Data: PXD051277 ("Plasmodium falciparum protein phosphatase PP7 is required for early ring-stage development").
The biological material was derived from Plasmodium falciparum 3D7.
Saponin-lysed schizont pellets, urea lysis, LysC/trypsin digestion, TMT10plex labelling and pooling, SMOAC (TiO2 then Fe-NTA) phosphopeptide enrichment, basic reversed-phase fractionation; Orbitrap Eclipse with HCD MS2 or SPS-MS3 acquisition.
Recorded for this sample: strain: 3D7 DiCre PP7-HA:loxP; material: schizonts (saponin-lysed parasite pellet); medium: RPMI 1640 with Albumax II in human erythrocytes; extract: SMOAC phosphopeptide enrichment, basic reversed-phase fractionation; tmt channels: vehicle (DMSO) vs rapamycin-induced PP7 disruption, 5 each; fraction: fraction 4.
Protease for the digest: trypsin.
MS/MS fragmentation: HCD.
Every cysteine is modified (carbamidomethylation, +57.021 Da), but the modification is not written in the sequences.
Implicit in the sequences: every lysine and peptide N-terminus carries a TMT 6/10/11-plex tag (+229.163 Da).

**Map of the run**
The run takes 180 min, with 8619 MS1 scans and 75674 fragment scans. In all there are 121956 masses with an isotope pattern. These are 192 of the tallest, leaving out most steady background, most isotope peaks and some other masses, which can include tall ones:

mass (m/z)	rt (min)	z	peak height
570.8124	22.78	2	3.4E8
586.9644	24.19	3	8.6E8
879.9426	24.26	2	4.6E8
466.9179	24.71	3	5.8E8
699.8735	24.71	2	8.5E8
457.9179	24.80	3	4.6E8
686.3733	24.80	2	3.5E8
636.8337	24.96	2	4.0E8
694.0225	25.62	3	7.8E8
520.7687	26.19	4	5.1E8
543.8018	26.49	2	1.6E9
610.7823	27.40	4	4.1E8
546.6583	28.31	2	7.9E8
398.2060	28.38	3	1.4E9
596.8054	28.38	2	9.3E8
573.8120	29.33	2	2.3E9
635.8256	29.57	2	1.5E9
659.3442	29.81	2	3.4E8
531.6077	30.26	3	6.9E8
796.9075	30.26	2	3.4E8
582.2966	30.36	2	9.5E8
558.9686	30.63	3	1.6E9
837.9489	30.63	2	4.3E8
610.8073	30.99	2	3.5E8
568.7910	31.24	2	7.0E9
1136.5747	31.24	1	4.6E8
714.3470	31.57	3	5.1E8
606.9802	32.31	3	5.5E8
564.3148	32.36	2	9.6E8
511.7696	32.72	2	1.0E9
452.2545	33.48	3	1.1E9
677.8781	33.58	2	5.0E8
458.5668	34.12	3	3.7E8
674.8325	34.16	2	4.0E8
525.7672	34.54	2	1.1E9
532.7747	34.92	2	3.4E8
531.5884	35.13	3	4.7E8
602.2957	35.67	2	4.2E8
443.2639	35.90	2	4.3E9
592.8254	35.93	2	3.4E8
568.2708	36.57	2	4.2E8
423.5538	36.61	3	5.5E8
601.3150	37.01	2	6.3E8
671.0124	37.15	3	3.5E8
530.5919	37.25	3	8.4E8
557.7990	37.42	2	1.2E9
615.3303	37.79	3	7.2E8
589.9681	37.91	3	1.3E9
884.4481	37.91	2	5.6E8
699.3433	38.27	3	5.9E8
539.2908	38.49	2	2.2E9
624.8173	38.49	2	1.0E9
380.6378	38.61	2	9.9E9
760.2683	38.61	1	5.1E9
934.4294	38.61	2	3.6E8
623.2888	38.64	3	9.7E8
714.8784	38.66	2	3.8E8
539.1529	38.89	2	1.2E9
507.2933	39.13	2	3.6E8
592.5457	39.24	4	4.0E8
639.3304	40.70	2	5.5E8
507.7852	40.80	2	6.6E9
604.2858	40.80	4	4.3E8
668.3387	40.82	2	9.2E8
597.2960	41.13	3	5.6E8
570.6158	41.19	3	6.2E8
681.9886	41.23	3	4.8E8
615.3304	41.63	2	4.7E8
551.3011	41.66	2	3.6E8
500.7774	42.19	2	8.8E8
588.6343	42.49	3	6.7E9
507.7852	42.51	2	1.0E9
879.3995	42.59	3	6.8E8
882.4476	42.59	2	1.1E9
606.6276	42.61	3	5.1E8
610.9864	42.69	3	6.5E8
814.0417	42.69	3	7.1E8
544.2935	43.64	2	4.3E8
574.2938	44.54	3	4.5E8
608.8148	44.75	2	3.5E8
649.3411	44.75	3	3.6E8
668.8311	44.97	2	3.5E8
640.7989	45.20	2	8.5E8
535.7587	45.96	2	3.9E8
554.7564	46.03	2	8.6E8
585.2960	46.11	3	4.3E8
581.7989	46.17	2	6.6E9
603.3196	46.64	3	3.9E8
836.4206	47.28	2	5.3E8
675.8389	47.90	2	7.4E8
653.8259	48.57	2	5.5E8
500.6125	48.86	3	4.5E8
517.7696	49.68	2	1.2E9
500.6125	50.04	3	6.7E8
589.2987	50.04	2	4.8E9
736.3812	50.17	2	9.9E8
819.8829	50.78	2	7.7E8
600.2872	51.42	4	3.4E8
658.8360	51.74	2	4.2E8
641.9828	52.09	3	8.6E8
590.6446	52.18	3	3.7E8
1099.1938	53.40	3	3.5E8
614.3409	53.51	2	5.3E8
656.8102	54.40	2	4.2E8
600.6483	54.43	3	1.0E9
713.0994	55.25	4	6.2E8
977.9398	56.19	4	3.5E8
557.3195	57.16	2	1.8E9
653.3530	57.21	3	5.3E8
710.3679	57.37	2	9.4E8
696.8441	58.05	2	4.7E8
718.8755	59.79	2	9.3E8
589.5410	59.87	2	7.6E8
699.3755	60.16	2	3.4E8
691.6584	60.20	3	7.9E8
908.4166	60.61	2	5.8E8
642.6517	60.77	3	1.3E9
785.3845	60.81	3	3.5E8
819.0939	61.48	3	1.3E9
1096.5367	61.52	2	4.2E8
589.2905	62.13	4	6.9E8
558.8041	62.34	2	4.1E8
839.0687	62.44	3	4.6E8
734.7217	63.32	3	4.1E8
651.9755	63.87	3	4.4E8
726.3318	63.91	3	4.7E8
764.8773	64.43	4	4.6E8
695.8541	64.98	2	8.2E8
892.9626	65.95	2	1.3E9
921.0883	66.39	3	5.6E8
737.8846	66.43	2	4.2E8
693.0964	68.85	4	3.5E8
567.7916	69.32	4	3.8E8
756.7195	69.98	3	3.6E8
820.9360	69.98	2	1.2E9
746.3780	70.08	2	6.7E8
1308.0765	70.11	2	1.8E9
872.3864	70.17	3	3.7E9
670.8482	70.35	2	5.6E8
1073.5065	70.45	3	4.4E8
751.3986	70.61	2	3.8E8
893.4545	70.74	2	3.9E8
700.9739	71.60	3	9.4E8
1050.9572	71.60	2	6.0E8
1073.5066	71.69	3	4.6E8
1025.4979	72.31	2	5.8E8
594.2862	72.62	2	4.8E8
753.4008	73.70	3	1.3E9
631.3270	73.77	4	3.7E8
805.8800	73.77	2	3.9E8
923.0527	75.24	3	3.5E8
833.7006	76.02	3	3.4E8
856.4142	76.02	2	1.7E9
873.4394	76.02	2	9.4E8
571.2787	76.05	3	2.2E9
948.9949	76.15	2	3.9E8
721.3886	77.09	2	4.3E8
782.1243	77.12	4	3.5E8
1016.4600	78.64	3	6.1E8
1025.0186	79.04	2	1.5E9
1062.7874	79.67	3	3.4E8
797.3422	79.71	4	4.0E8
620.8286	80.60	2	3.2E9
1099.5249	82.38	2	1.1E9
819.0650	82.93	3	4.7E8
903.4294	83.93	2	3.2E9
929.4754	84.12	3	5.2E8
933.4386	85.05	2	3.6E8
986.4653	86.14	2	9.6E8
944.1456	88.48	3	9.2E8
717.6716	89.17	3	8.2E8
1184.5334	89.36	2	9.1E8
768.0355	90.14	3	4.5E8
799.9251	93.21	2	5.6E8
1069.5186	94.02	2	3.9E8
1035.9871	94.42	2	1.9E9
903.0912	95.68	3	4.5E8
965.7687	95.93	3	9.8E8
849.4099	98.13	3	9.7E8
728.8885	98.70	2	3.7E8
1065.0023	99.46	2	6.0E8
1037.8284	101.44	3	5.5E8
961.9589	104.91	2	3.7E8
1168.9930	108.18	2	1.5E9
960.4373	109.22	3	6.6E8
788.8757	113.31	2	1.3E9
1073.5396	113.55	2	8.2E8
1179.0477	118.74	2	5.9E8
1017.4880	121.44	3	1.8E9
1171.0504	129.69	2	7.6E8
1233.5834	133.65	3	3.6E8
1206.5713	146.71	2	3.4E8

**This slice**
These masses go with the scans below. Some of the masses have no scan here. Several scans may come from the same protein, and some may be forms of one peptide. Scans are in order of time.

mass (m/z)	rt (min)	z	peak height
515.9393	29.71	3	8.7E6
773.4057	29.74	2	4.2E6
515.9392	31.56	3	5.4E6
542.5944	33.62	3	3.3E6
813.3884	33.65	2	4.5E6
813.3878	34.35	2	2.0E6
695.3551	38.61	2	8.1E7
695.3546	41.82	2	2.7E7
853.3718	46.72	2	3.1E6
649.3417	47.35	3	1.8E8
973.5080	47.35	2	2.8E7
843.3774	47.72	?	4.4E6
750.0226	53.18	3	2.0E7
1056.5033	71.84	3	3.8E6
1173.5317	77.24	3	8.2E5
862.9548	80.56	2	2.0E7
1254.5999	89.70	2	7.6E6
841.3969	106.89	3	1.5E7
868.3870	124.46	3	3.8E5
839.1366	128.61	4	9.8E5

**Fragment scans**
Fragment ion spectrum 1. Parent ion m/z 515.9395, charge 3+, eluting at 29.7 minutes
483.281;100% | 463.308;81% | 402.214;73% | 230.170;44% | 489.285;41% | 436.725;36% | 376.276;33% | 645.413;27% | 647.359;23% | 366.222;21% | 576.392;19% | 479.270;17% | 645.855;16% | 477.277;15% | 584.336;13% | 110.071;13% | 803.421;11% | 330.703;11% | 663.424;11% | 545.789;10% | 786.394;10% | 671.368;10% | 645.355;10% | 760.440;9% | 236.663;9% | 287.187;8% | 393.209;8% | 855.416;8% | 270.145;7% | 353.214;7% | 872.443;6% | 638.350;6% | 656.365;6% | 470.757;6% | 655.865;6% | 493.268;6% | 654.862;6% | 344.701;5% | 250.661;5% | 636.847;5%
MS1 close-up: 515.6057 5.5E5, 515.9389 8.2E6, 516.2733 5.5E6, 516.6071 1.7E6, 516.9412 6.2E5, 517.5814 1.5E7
Top hit: RNTSDS(+79.97)LSK
Confidence: high, 99%
Identified fragments:
* 483.281 = parent-H3PO4+++
* 463.308 = y2
* 402.214 = b5++
* 230.170 = cleaved tag
* 436.725 = b6-H3PO4++
* 376.276 = y1
* 645.413 = y4-H3PO4
* 576.392 = y3
* 584.336 = b3-NH3
* 803.421 = b5
* 786.394 = b5-NH3
* 671.368 = b4-NH3
* 760.440 = y5-H3PO4
* 393.209 = b5-H2O++
* 872.443 = b6-H3PO4
* 493.268 = b7-H3PO4++
* 344.701 = b4++
* 250.661 = b2++

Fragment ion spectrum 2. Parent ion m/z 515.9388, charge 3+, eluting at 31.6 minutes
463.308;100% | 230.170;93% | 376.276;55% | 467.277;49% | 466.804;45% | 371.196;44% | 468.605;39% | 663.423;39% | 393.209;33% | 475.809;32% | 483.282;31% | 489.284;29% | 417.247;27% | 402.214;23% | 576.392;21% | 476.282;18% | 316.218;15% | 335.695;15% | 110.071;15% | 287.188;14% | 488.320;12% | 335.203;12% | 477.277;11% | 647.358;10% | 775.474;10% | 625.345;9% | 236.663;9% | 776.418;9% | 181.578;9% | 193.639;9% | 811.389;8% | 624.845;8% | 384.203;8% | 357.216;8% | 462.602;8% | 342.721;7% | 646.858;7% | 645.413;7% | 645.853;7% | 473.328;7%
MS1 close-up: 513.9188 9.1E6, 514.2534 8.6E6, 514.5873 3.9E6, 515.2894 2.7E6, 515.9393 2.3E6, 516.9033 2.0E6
Same precursor as scan 1, but 2 min later. A modification may sit on another residue here, which would move the fragments between the two sites. Recurring here: that scan's y1, y2 and y3.
Top hit: RNTS(+79.97)DSLSK
Confidence: medium, 70%
Close rivals: RNT(+79.97)SDSLSK, very low, 30%
Positional isomers that this scan does not fully resolve.
Identified fragments (first sequence):
* 463.308 = y2
* 230.170 = cleaved tag
* 376.276 = y1
* 663.423 = y4
* 393.209 = b5-H3PO4++
* 483.282 = parent-H3PO4+++
* 576.392 = y3
* 335.695 = b4-H3PO4++
* 193.639 = b1++
* 645.413 = y4-H2O

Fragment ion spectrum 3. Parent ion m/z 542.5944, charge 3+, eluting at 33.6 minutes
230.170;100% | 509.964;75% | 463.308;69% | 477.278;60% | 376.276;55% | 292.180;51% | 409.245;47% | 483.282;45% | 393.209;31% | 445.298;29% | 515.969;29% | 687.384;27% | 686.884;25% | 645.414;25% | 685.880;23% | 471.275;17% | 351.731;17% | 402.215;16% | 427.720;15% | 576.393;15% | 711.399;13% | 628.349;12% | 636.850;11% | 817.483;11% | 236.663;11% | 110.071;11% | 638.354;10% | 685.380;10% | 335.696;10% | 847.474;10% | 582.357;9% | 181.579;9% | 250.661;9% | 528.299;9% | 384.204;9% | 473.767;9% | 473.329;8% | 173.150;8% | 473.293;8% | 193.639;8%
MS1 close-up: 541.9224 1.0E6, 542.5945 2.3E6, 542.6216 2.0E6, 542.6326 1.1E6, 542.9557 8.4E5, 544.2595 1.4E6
Against scan 1, this peptide measures about 79.96 Da heavier. Recurring here: that scan's b2++, y1, y2 and y3.
Top hit: RNT(+79.97)SDS(+79.97)LSK
Confidence: high, 98%
Identified fragments:
* 230.170 = cleaved tag
* 463.308 = y2
* 376.276 = y1
* 292.180 = b3-H3PO4++
* 393.209 = b5-H3PO4++
* 445.298 = y2-H2O
* 645.414 = y4-H3PO4
* 576.393 = y3
* 335.696 = b4-H3PO4++
* 847.474 = y6-H3PO4
* 250.661 = b2++
* 193.639 = b1++

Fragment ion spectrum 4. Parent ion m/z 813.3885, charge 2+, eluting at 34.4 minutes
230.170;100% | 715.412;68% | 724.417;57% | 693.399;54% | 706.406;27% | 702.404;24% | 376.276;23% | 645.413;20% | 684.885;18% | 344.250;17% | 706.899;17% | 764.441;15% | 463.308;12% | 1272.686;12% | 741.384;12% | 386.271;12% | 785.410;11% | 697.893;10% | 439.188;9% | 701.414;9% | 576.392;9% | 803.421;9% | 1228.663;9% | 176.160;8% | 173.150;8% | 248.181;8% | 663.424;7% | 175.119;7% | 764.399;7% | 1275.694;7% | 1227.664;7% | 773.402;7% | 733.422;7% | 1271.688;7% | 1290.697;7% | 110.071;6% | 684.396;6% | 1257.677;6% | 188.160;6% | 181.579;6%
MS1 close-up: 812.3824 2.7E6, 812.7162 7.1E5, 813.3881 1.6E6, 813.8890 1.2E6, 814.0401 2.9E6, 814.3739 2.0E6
The same neutral mass as scan 3, at another charge. A modification may sit on another residue here, which would move the fragments between the two sites. Recurring here: scan 3's y1, y2 and y3.
Top hit: RNTS(+79.97)DS(+79.97)LSK
Confidence: low, 55%
Close rivals: RNT(+79.97)SDS(+79.97)LSK, very low, 30%
Positional isomers that this scan does not fully resolve.
Identified fragments (first sequence):
* 230.170 = cleaved tag
* 376.276 = y1
* 645.413 = y4-H3PO4
* 463.308 = y2
* 386.271 = b1
* 785.410 = b5-H3PO4
* 576.392 = y3
* 764.399 = parent-H3PO4++

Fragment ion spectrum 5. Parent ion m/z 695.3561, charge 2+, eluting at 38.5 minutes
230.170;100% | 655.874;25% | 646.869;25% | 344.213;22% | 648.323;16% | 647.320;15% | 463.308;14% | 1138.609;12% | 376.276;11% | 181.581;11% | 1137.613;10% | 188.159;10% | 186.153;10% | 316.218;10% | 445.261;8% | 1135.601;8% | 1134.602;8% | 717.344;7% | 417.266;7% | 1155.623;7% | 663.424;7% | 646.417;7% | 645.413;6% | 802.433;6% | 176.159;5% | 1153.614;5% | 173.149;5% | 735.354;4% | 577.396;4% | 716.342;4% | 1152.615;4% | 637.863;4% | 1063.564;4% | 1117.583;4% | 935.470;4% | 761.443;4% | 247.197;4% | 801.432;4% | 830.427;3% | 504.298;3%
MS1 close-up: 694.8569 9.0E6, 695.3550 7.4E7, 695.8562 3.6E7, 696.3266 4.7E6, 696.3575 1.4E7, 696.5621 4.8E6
Relative to scan 1, this peptide measures about 156.10 Da lighter. Shared peaks include that scan's y1 and y2. Moved by the same mass: scan 1's b5 to 647.320 (b4 here).
Top hit: NTSDS(+79.97)LSK
Confidence: fairly high, 90%
Close rivals: NTS(+79.97)DSLSK, very low, 10%
Positional isomers that this scan does not fully resolve.
Identified fragments (first sequence):
* 230.170 = cleaved tag
* 344.213 = b1
* 647.320 = b4
* 463.308 = y2
* 376.276 = y1
* 316.218 = a1
* 445.261 = b2
* 417.266 = a2
* 645.413 = y4-H3PO4
* 716.342 = b5-H3PO4
* 504.298 = a3

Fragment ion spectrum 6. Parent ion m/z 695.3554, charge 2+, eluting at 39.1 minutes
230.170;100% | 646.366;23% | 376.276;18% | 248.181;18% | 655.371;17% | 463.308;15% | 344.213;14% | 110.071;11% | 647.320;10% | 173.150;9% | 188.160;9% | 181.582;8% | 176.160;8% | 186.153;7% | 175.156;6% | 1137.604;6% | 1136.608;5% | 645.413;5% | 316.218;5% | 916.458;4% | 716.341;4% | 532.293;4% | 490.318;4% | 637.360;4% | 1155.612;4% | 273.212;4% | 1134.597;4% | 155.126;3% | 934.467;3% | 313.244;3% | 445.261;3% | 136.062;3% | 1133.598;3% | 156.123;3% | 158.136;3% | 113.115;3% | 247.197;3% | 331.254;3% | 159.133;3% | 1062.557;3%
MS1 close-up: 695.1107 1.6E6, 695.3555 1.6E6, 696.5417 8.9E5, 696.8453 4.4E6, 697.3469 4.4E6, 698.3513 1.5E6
Same precursor as scan 5. Shared peaks include that scan's b1, b2, b4, y1 and y2.
Top hit: NTSDS(+79.97)LSK
Confidence: high, 98%
Identified fragments:
* 230.170 = cleaved tag
* 646.366 = parent-H3PO4++
* 376.276 = y1
* 463.308 = y2
* 344.213 = b1
* 647.320 = b4
* 645.413 = y4-H3PO4
* 316.218 = a1
* 916.458 = b7-H3PO4
* 716.341 = b5-H3PO4
* 532.293 = b3
* 445.261 = b2

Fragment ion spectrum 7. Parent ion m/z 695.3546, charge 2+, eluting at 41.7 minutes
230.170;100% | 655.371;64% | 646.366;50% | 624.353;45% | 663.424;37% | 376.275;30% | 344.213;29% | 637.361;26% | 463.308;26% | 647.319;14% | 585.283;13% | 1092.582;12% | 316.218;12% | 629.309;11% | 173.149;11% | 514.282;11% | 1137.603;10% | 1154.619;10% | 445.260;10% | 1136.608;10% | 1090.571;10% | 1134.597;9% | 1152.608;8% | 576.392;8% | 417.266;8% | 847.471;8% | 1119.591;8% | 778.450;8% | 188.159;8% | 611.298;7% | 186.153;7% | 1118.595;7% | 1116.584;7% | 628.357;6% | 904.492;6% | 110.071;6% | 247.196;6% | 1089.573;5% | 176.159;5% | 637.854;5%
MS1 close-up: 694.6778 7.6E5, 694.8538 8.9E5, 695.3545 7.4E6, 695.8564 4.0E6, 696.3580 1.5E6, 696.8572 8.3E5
Same precursor as scan 6, but 3 min later. A modification may sit on another residue here, which would move the fragments between the two sites. Shared peaks include that scan's b1, b2, y1 and y2.
Top hit: NTS(+79.97)DSLSK
Confidence: fairly high, 95%
Identified fragments:
* 230.170 = cleaved tag
* 646.366 = parent-H3PO4++
* 663.424 = y4
* 376.275 = y1
* 344.213 = b1
* 463.308 = y2
* 316.218 = a1
* 629.309 = b4-H3PO4
* 514.282 = b3-H3PO4
* 445.260 = b2
* 576.392 = y3
* 417.266 = a2
* 847.471 = y6-H3PO4
* 778.450 = y5

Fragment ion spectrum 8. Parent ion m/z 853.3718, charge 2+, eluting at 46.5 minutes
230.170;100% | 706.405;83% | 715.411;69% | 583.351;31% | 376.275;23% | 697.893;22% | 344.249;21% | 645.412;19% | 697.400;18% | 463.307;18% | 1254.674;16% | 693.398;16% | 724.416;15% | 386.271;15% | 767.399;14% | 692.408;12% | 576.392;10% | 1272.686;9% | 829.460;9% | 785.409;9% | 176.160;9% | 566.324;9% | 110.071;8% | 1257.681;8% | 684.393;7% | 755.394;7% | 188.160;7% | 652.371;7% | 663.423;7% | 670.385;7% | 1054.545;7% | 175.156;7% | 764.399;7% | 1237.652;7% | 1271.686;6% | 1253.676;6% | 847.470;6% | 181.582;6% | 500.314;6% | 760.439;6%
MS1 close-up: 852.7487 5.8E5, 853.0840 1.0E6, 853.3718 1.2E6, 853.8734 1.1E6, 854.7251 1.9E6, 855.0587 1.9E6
Relative to scan 3, this peptide measures about 79.97 Da heavier. Recurring here: scan 3's y1, y2 and y3.
Top hit: RNT(+79.97)S(+79.97)DS(+79.97)LSK
Confidence: high, 98%
Identified fragments:
* 230.170 = cleaved tag
* 583.351 = b3-H3PO4
* 376.275 = y1
* 645.412 = y4-H3PO4
* 463.307 = y2
* 386.271 = b1
* 576.392 = y3
* 500.314 = b2
* 760.439 = y5-H3PO4

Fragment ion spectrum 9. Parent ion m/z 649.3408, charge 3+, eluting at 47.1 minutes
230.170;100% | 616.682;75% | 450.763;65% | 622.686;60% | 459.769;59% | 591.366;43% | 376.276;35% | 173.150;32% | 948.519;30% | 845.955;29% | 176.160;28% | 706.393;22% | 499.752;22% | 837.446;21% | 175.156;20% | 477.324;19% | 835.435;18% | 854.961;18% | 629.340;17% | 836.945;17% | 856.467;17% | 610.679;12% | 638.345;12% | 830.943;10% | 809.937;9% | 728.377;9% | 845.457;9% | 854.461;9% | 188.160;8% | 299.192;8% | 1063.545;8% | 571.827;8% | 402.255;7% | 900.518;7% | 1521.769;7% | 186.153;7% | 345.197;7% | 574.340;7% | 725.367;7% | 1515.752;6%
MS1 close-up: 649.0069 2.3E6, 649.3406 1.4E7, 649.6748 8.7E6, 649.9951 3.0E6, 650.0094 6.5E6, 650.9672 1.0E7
Top hit: S(+79.97)KEDIEDNTK
Confidence: high, 99%
Identified fragments:
* 230.170 = cleaved tag
* 616.682 = parent-H3PO4+++
* 450.763 = b4-H3PO4++
* 591.366 = y3
* 376.276 = y1
* 948.519 = y6
* 706.393 = y4
* 499.752 = b4++
* 477.324 = y2
* 835.435 = y5
* 629.340 = b7-H3PO4++
* 1063.545 = y7
* 571.827 = b6-H3PO4++
* 900.518 = b4-H3PO4
* 574.340 = y3-NH3

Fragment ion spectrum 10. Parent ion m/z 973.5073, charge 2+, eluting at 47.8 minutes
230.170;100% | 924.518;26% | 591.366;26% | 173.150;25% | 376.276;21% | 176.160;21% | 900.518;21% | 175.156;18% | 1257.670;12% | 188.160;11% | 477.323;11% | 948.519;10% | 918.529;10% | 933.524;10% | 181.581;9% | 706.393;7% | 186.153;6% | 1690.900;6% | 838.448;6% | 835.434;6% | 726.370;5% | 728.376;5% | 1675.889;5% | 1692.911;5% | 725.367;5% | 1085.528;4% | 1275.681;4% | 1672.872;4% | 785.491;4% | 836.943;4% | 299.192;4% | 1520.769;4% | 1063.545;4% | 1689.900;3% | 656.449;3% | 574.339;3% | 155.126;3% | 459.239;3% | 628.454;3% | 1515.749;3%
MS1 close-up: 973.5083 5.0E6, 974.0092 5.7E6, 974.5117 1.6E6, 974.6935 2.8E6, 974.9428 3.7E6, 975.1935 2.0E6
The same neutral mass as scan 9, at another charge. The peaks in common include scan 9's y1, y2, y3, y4, y5, y6 and y7.
Top hit: S(+79.97)KEDIEDNTK
Confidence: high, 99%
Identified fragments:
* 230.170 = cleaved tag
* 924.518 = parent-H3PO4++
* 591.366 = y3
* 376.276 = y1
* 900.518 = b4-H3PO4
* 1257.670 = b7-H3PO4
* 477.323 = y2
* 948.519 = y6
* 706.393 = y4
* 835.434 = y5
* 785.491 = b3-H3PO4
* 1063.545 = y7
* 656.449 = b2-H3PO4
* 574.339 = y3-NH3

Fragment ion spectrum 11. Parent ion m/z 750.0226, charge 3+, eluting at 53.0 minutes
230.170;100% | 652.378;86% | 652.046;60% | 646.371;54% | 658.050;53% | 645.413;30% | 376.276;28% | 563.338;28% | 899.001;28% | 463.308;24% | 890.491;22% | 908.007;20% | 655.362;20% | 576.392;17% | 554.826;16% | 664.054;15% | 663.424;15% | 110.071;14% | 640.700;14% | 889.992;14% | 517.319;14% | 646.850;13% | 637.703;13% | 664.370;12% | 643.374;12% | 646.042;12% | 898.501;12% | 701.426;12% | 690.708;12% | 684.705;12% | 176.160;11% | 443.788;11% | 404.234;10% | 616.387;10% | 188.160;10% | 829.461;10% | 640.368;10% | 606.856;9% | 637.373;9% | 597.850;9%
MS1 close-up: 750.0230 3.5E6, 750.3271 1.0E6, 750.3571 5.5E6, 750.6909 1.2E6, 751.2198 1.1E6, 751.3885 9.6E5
Top hit: no reliable match

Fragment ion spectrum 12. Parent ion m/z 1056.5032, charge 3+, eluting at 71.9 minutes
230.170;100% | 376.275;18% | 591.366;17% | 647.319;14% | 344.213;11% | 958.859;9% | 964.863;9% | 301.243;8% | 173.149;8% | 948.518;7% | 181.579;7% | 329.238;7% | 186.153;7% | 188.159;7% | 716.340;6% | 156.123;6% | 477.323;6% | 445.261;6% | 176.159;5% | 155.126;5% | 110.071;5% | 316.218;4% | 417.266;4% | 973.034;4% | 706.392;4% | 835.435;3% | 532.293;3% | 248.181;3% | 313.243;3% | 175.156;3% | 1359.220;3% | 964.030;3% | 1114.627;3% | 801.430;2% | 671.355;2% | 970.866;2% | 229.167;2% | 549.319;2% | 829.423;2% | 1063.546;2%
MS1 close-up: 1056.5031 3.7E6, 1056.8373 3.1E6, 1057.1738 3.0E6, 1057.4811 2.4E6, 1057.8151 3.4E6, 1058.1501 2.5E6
Compared with scan 9, the neutral mass is about 1221.49 Da heavier. The peaks in common include scan 9's y1, y2, y3, y4, y5, y6 and y7.
Top hit: NTSDS(+79.97)LS(+79.97)KS(+79.97)KEDIEDNTK
Confidence: high, 98%
Identified fragments:
* 230.170 = cleaved tag
* 376.275 = y1
* 591.366 = y3
* 647.319 = b4
* 344.213 = b1
* 948.518 = y6
* 716.340 = b5-H3PO4
* 477.323 = y2
* 445.261 = b2
* 316.218 = a1
* 417.266 = a2
* 706.392 = y4
* 835.435 = y5
* 532.293 = b3
* 829.423 = b6-H3PO4
* 1063.546 = y7

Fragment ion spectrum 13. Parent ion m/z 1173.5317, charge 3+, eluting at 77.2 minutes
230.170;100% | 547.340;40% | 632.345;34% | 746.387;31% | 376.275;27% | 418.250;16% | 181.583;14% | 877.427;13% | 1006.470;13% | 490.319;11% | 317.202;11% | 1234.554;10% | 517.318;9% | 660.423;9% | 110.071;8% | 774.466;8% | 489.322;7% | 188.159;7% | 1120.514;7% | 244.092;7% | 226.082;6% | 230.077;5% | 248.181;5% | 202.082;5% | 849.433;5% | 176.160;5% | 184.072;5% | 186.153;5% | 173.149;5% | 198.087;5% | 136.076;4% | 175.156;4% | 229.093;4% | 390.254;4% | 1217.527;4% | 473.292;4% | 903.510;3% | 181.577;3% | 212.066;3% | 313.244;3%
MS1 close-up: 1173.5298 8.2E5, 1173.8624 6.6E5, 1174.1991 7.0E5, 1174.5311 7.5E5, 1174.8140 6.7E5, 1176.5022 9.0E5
Top hit: STVDNMENNVNDSNLNES(+79.97)NTNENIGNK
Confidence: low, 40%
Close rivals: STVDNMENNVNDS(+79.97)NLNESNTNENIGNK, very low, 35%; STVDNMENNVNDSNLNESNT(+79.97)NENIGNK, very low, 25%
Positional isomers that this scan does not fully resolve.
Identified fragments (first sequence):
* 230.170 = cleaved tag
* 547.340 = y3
* 632.345 = b4
* 746.387 = b5
* 376.275 = y1
* 418.250 = b2
* 877.427 = b6
* 1006.470 = b7
* 490.319 = y2
* 317.202 = b1
* 1234.554 = b9
* 517.318 = b3
* 660.423 = y4
* 774.466 = y5
* 489.322 = a3
* 1120.514 = b8
* 244.092 = internal EN
* 226.082 = internal EN-H2O
* 230.077 = internal DN
* 202.082 = internal SN
* 849.433 = a6
* 184.072 = internal SN-H2O
* 229.093 = internal NN
* 390.254 = a2
* 1217.527 = b9-NH3
* 473.292 = y2-NH3
* 903.510 = y6

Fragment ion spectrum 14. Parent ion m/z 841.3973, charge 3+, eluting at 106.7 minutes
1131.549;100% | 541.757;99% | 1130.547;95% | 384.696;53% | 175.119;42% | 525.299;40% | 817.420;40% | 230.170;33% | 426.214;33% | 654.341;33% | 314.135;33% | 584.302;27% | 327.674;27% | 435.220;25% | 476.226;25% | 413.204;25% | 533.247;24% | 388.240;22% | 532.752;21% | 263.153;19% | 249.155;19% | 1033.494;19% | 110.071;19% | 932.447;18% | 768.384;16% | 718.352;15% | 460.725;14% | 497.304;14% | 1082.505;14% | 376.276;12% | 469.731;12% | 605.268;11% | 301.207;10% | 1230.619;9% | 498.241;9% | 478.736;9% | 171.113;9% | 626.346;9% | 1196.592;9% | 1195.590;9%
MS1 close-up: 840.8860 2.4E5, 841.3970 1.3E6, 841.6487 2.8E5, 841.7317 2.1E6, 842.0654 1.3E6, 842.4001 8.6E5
Top hit: ASHENTS(+79.97)GSLVPTDVLEWDR
Confidence: low, 55%
Close rivals: ASHENT(+79.97)SGSLVPTDVLEWDR, very low, 30%; ASHENTSGS(+79.97)LVPTDVLEWDR, very low, 15%
Positional isomers that this scan does not fully resolve.
Identified fragments (first sequence):
* 1131.549 = y9 isotope
* 541.757 = b9-H3PO4++
* 1130.547 = y9
* 384.696 = b5++
* 175.119 = y1
* 525.299 = b3
* 817.420 = y6
* 230.170 = cleaved tag
* 426.214 = b6-H2O++
* 654.341 = b4
* 314.135 = internal PTD
* 327.674 = b4++
* 435.220 = b6++
* 476.226 = y3
* 413.204 = internal VPTD
* 388.240 = b2
* 263.153 = b3++
* 1033.494 = y8
* 110.071 = H immonium
* 932.447 = y7
* 768.384 = b5
* 718.352 = y5
* 497.304 = a3
* 1082.505 = b9-H3PO4
* 469.731 = b7-H3PO4++
* 605.268 = y4
* 301.207 = b1
* 498.241 = b8-H3PO4++
* 626.346 = a4
* 1196.592 = b10-H3PO4 isotope
* 1195.590 = b10-H3PO4

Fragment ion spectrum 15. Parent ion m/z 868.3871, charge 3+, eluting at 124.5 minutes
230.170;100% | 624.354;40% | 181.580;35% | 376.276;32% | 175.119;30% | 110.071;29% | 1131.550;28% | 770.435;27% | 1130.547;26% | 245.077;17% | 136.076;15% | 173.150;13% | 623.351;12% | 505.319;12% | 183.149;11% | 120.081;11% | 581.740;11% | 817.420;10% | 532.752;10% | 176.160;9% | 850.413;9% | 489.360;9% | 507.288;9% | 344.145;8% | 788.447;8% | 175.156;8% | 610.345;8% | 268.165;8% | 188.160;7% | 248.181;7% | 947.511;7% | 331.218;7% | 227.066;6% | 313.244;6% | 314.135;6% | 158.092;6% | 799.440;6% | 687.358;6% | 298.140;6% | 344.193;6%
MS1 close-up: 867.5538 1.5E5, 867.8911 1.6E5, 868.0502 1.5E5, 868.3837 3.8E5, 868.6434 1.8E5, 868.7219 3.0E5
Top hit: AS(+79.97)HENTSGS(+79.97)LVPTDVLEWDR with an M+1 precursor
Confidence: very low, 25%
Close rivals: AS(+79.97)HENTS(+79.97)GSLVPTDVLEWDR with an M+1 precursor, very low, 20%; ASHENT(+79.97)SGS(+79.97)LVPTDVLEWDR with an M+1 precursor, very low, 15%; ASHENTS(+79.97)GS(+79.97)LVPTDVLEWDR with an M+1 precursor, very low, 10%
Positional isomers that this scan does not fully resolve.
Identified fragments (first sequence):
* 230.170 = cleaved tag
* 175.119 = y1
* 110.071 = H immonium
* 1131.550 = y9 isotope
* 1130.547 = y9
* 581.740 = b9-H3PO4++
* 817.420 = y6
* 507.288 = b3-H3PO4
* 158.092 = y1-NH3

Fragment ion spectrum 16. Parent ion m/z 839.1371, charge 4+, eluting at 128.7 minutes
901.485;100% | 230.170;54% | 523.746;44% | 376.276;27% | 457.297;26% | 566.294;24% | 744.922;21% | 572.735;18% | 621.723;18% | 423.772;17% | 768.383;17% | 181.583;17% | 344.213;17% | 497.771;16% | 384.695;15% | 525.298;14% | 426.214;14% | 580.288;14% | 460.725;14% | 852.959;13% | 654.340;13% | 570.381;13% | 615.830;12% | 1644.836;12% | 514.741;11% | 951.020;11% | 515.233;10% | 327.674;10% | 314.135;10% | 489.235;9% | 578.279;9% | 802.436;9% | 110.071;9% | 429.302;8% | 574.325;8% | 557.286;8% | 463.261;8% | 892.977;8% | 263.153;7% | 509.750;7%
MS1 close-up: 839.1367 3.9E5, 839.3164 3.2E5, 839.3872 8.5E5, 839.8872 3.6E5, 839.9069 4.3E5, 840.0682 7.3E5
Top hit: ASHENT(+79.97)S(+79.97)GS(+79.97)LVPTDVLEWDRTVNK
Confidence: high, 98%
Identified fragments:
* 901.485 = y13++
* 230.170 = cleaved tag
* 376.276 = y1
* 744.922 = y10++
* 621.723 = b9-H3PO4++
* 423.772 = y5++
* 768.383 = b5
* 384.695 = b5++
* 525.298 = b3
* 426.214 = b6-H3PO4++
* 852.959 = y12++
* 654.340 = b4
* 951.020 = y14++
* 327.674 = b4++
* 314.135 = internal PTD
* 802.436 = y11++
* 110.071 = H immonium
* 574.325 = y7++
* 892.977 = y13-NH3++
* 263.153 = b3++

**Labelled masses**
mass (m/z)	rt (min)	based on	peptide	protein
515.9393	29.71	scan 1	RNTSDS(+79.97)LSK	histone acetyltransferase (C0H4A7)
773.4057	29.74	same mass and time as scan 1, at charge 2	RNTSDS(+79.97)LSK	histone acetyltransferase (C0H4A7)
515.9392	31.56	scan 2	RNTS(+79.97)DSLSK (site uncertain)	histone acetyltransferase (C0H4A7)
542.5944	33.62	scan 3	RNT(+79.97)SDS(+79.97)LSK	histone acetyltransferase (C0H4A7)
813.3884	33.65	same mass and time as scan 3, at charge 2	RNT(+79.97)SDS(+79.97)LSK	histone acetyltransferase (C0H4A7)
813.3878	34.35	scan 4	RNTS(+79.97)DS(+79.97)LSK (site uncertain)	histone acetyltransferase (C0H4A7)
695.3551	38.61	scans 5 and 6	NTSDS(+79.97)LSK	histone acetyltransferase (C0H4A7)
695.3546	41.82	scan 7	NTS(+79.97)DSLSK	histone acetyltransferase (C0H4A7)
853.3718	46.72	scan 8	RNT(+79.97)S(+79.97)DS(+79.97)LSK	histone acetyltransferase (C0H4A7)
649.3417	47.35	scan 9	S(+79.97)KEDIEDNTK	histone acetyltransferase (C0H4A7)
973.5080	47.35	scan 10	S(+79.97)KEDIEDNTK	histone acetyltransferase (C0H4A7)
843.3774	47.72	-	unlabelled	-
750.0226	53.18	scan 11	unlabelled	-
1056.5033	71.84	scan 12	NTSDS(+79.97)LS(+79.97)KS(+79.97)KEDIEDNTK	histone acetyltransferase (C0H4A7)
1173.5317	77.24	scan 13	STVDNMENNVNDSNLNES(+79.97)NTNENIGNK (site uncertain)	histone acetyltransferase (C0H4A7)
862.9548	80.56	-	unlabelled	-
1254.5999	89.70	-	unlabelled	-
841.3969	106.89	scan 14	ASHENTS(+79.97)GSLVPTDVLEWDR (site uncertain)	histone acetyltransferase (C0H4A7)
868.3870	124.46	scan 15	AS(+79.97)HENTSGS(+79.97)LVPTDVLEWDR with an M+1 precursor (only a guess)	histone acetyltransferase (C0H4A7), if the peptide is right
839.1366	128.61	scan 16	ASHENT(+79.97)S(+79.97)GS(+79.97)LVPTDVLEWDRTVNK	histone acetyltransferase (C0H4A7)

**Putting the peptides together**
- Scans 1, 2, 3, 4, 5, 6, 7, 8, 9, 10, 12, 13, 14 and 16: 7 peptides of histone acetyltransferase (PF3D7_0416400, C0H4A7). These scans cover residues 249-272, 310-328 and 343-369 of its 1259 residues. Scan 15 may belong here too.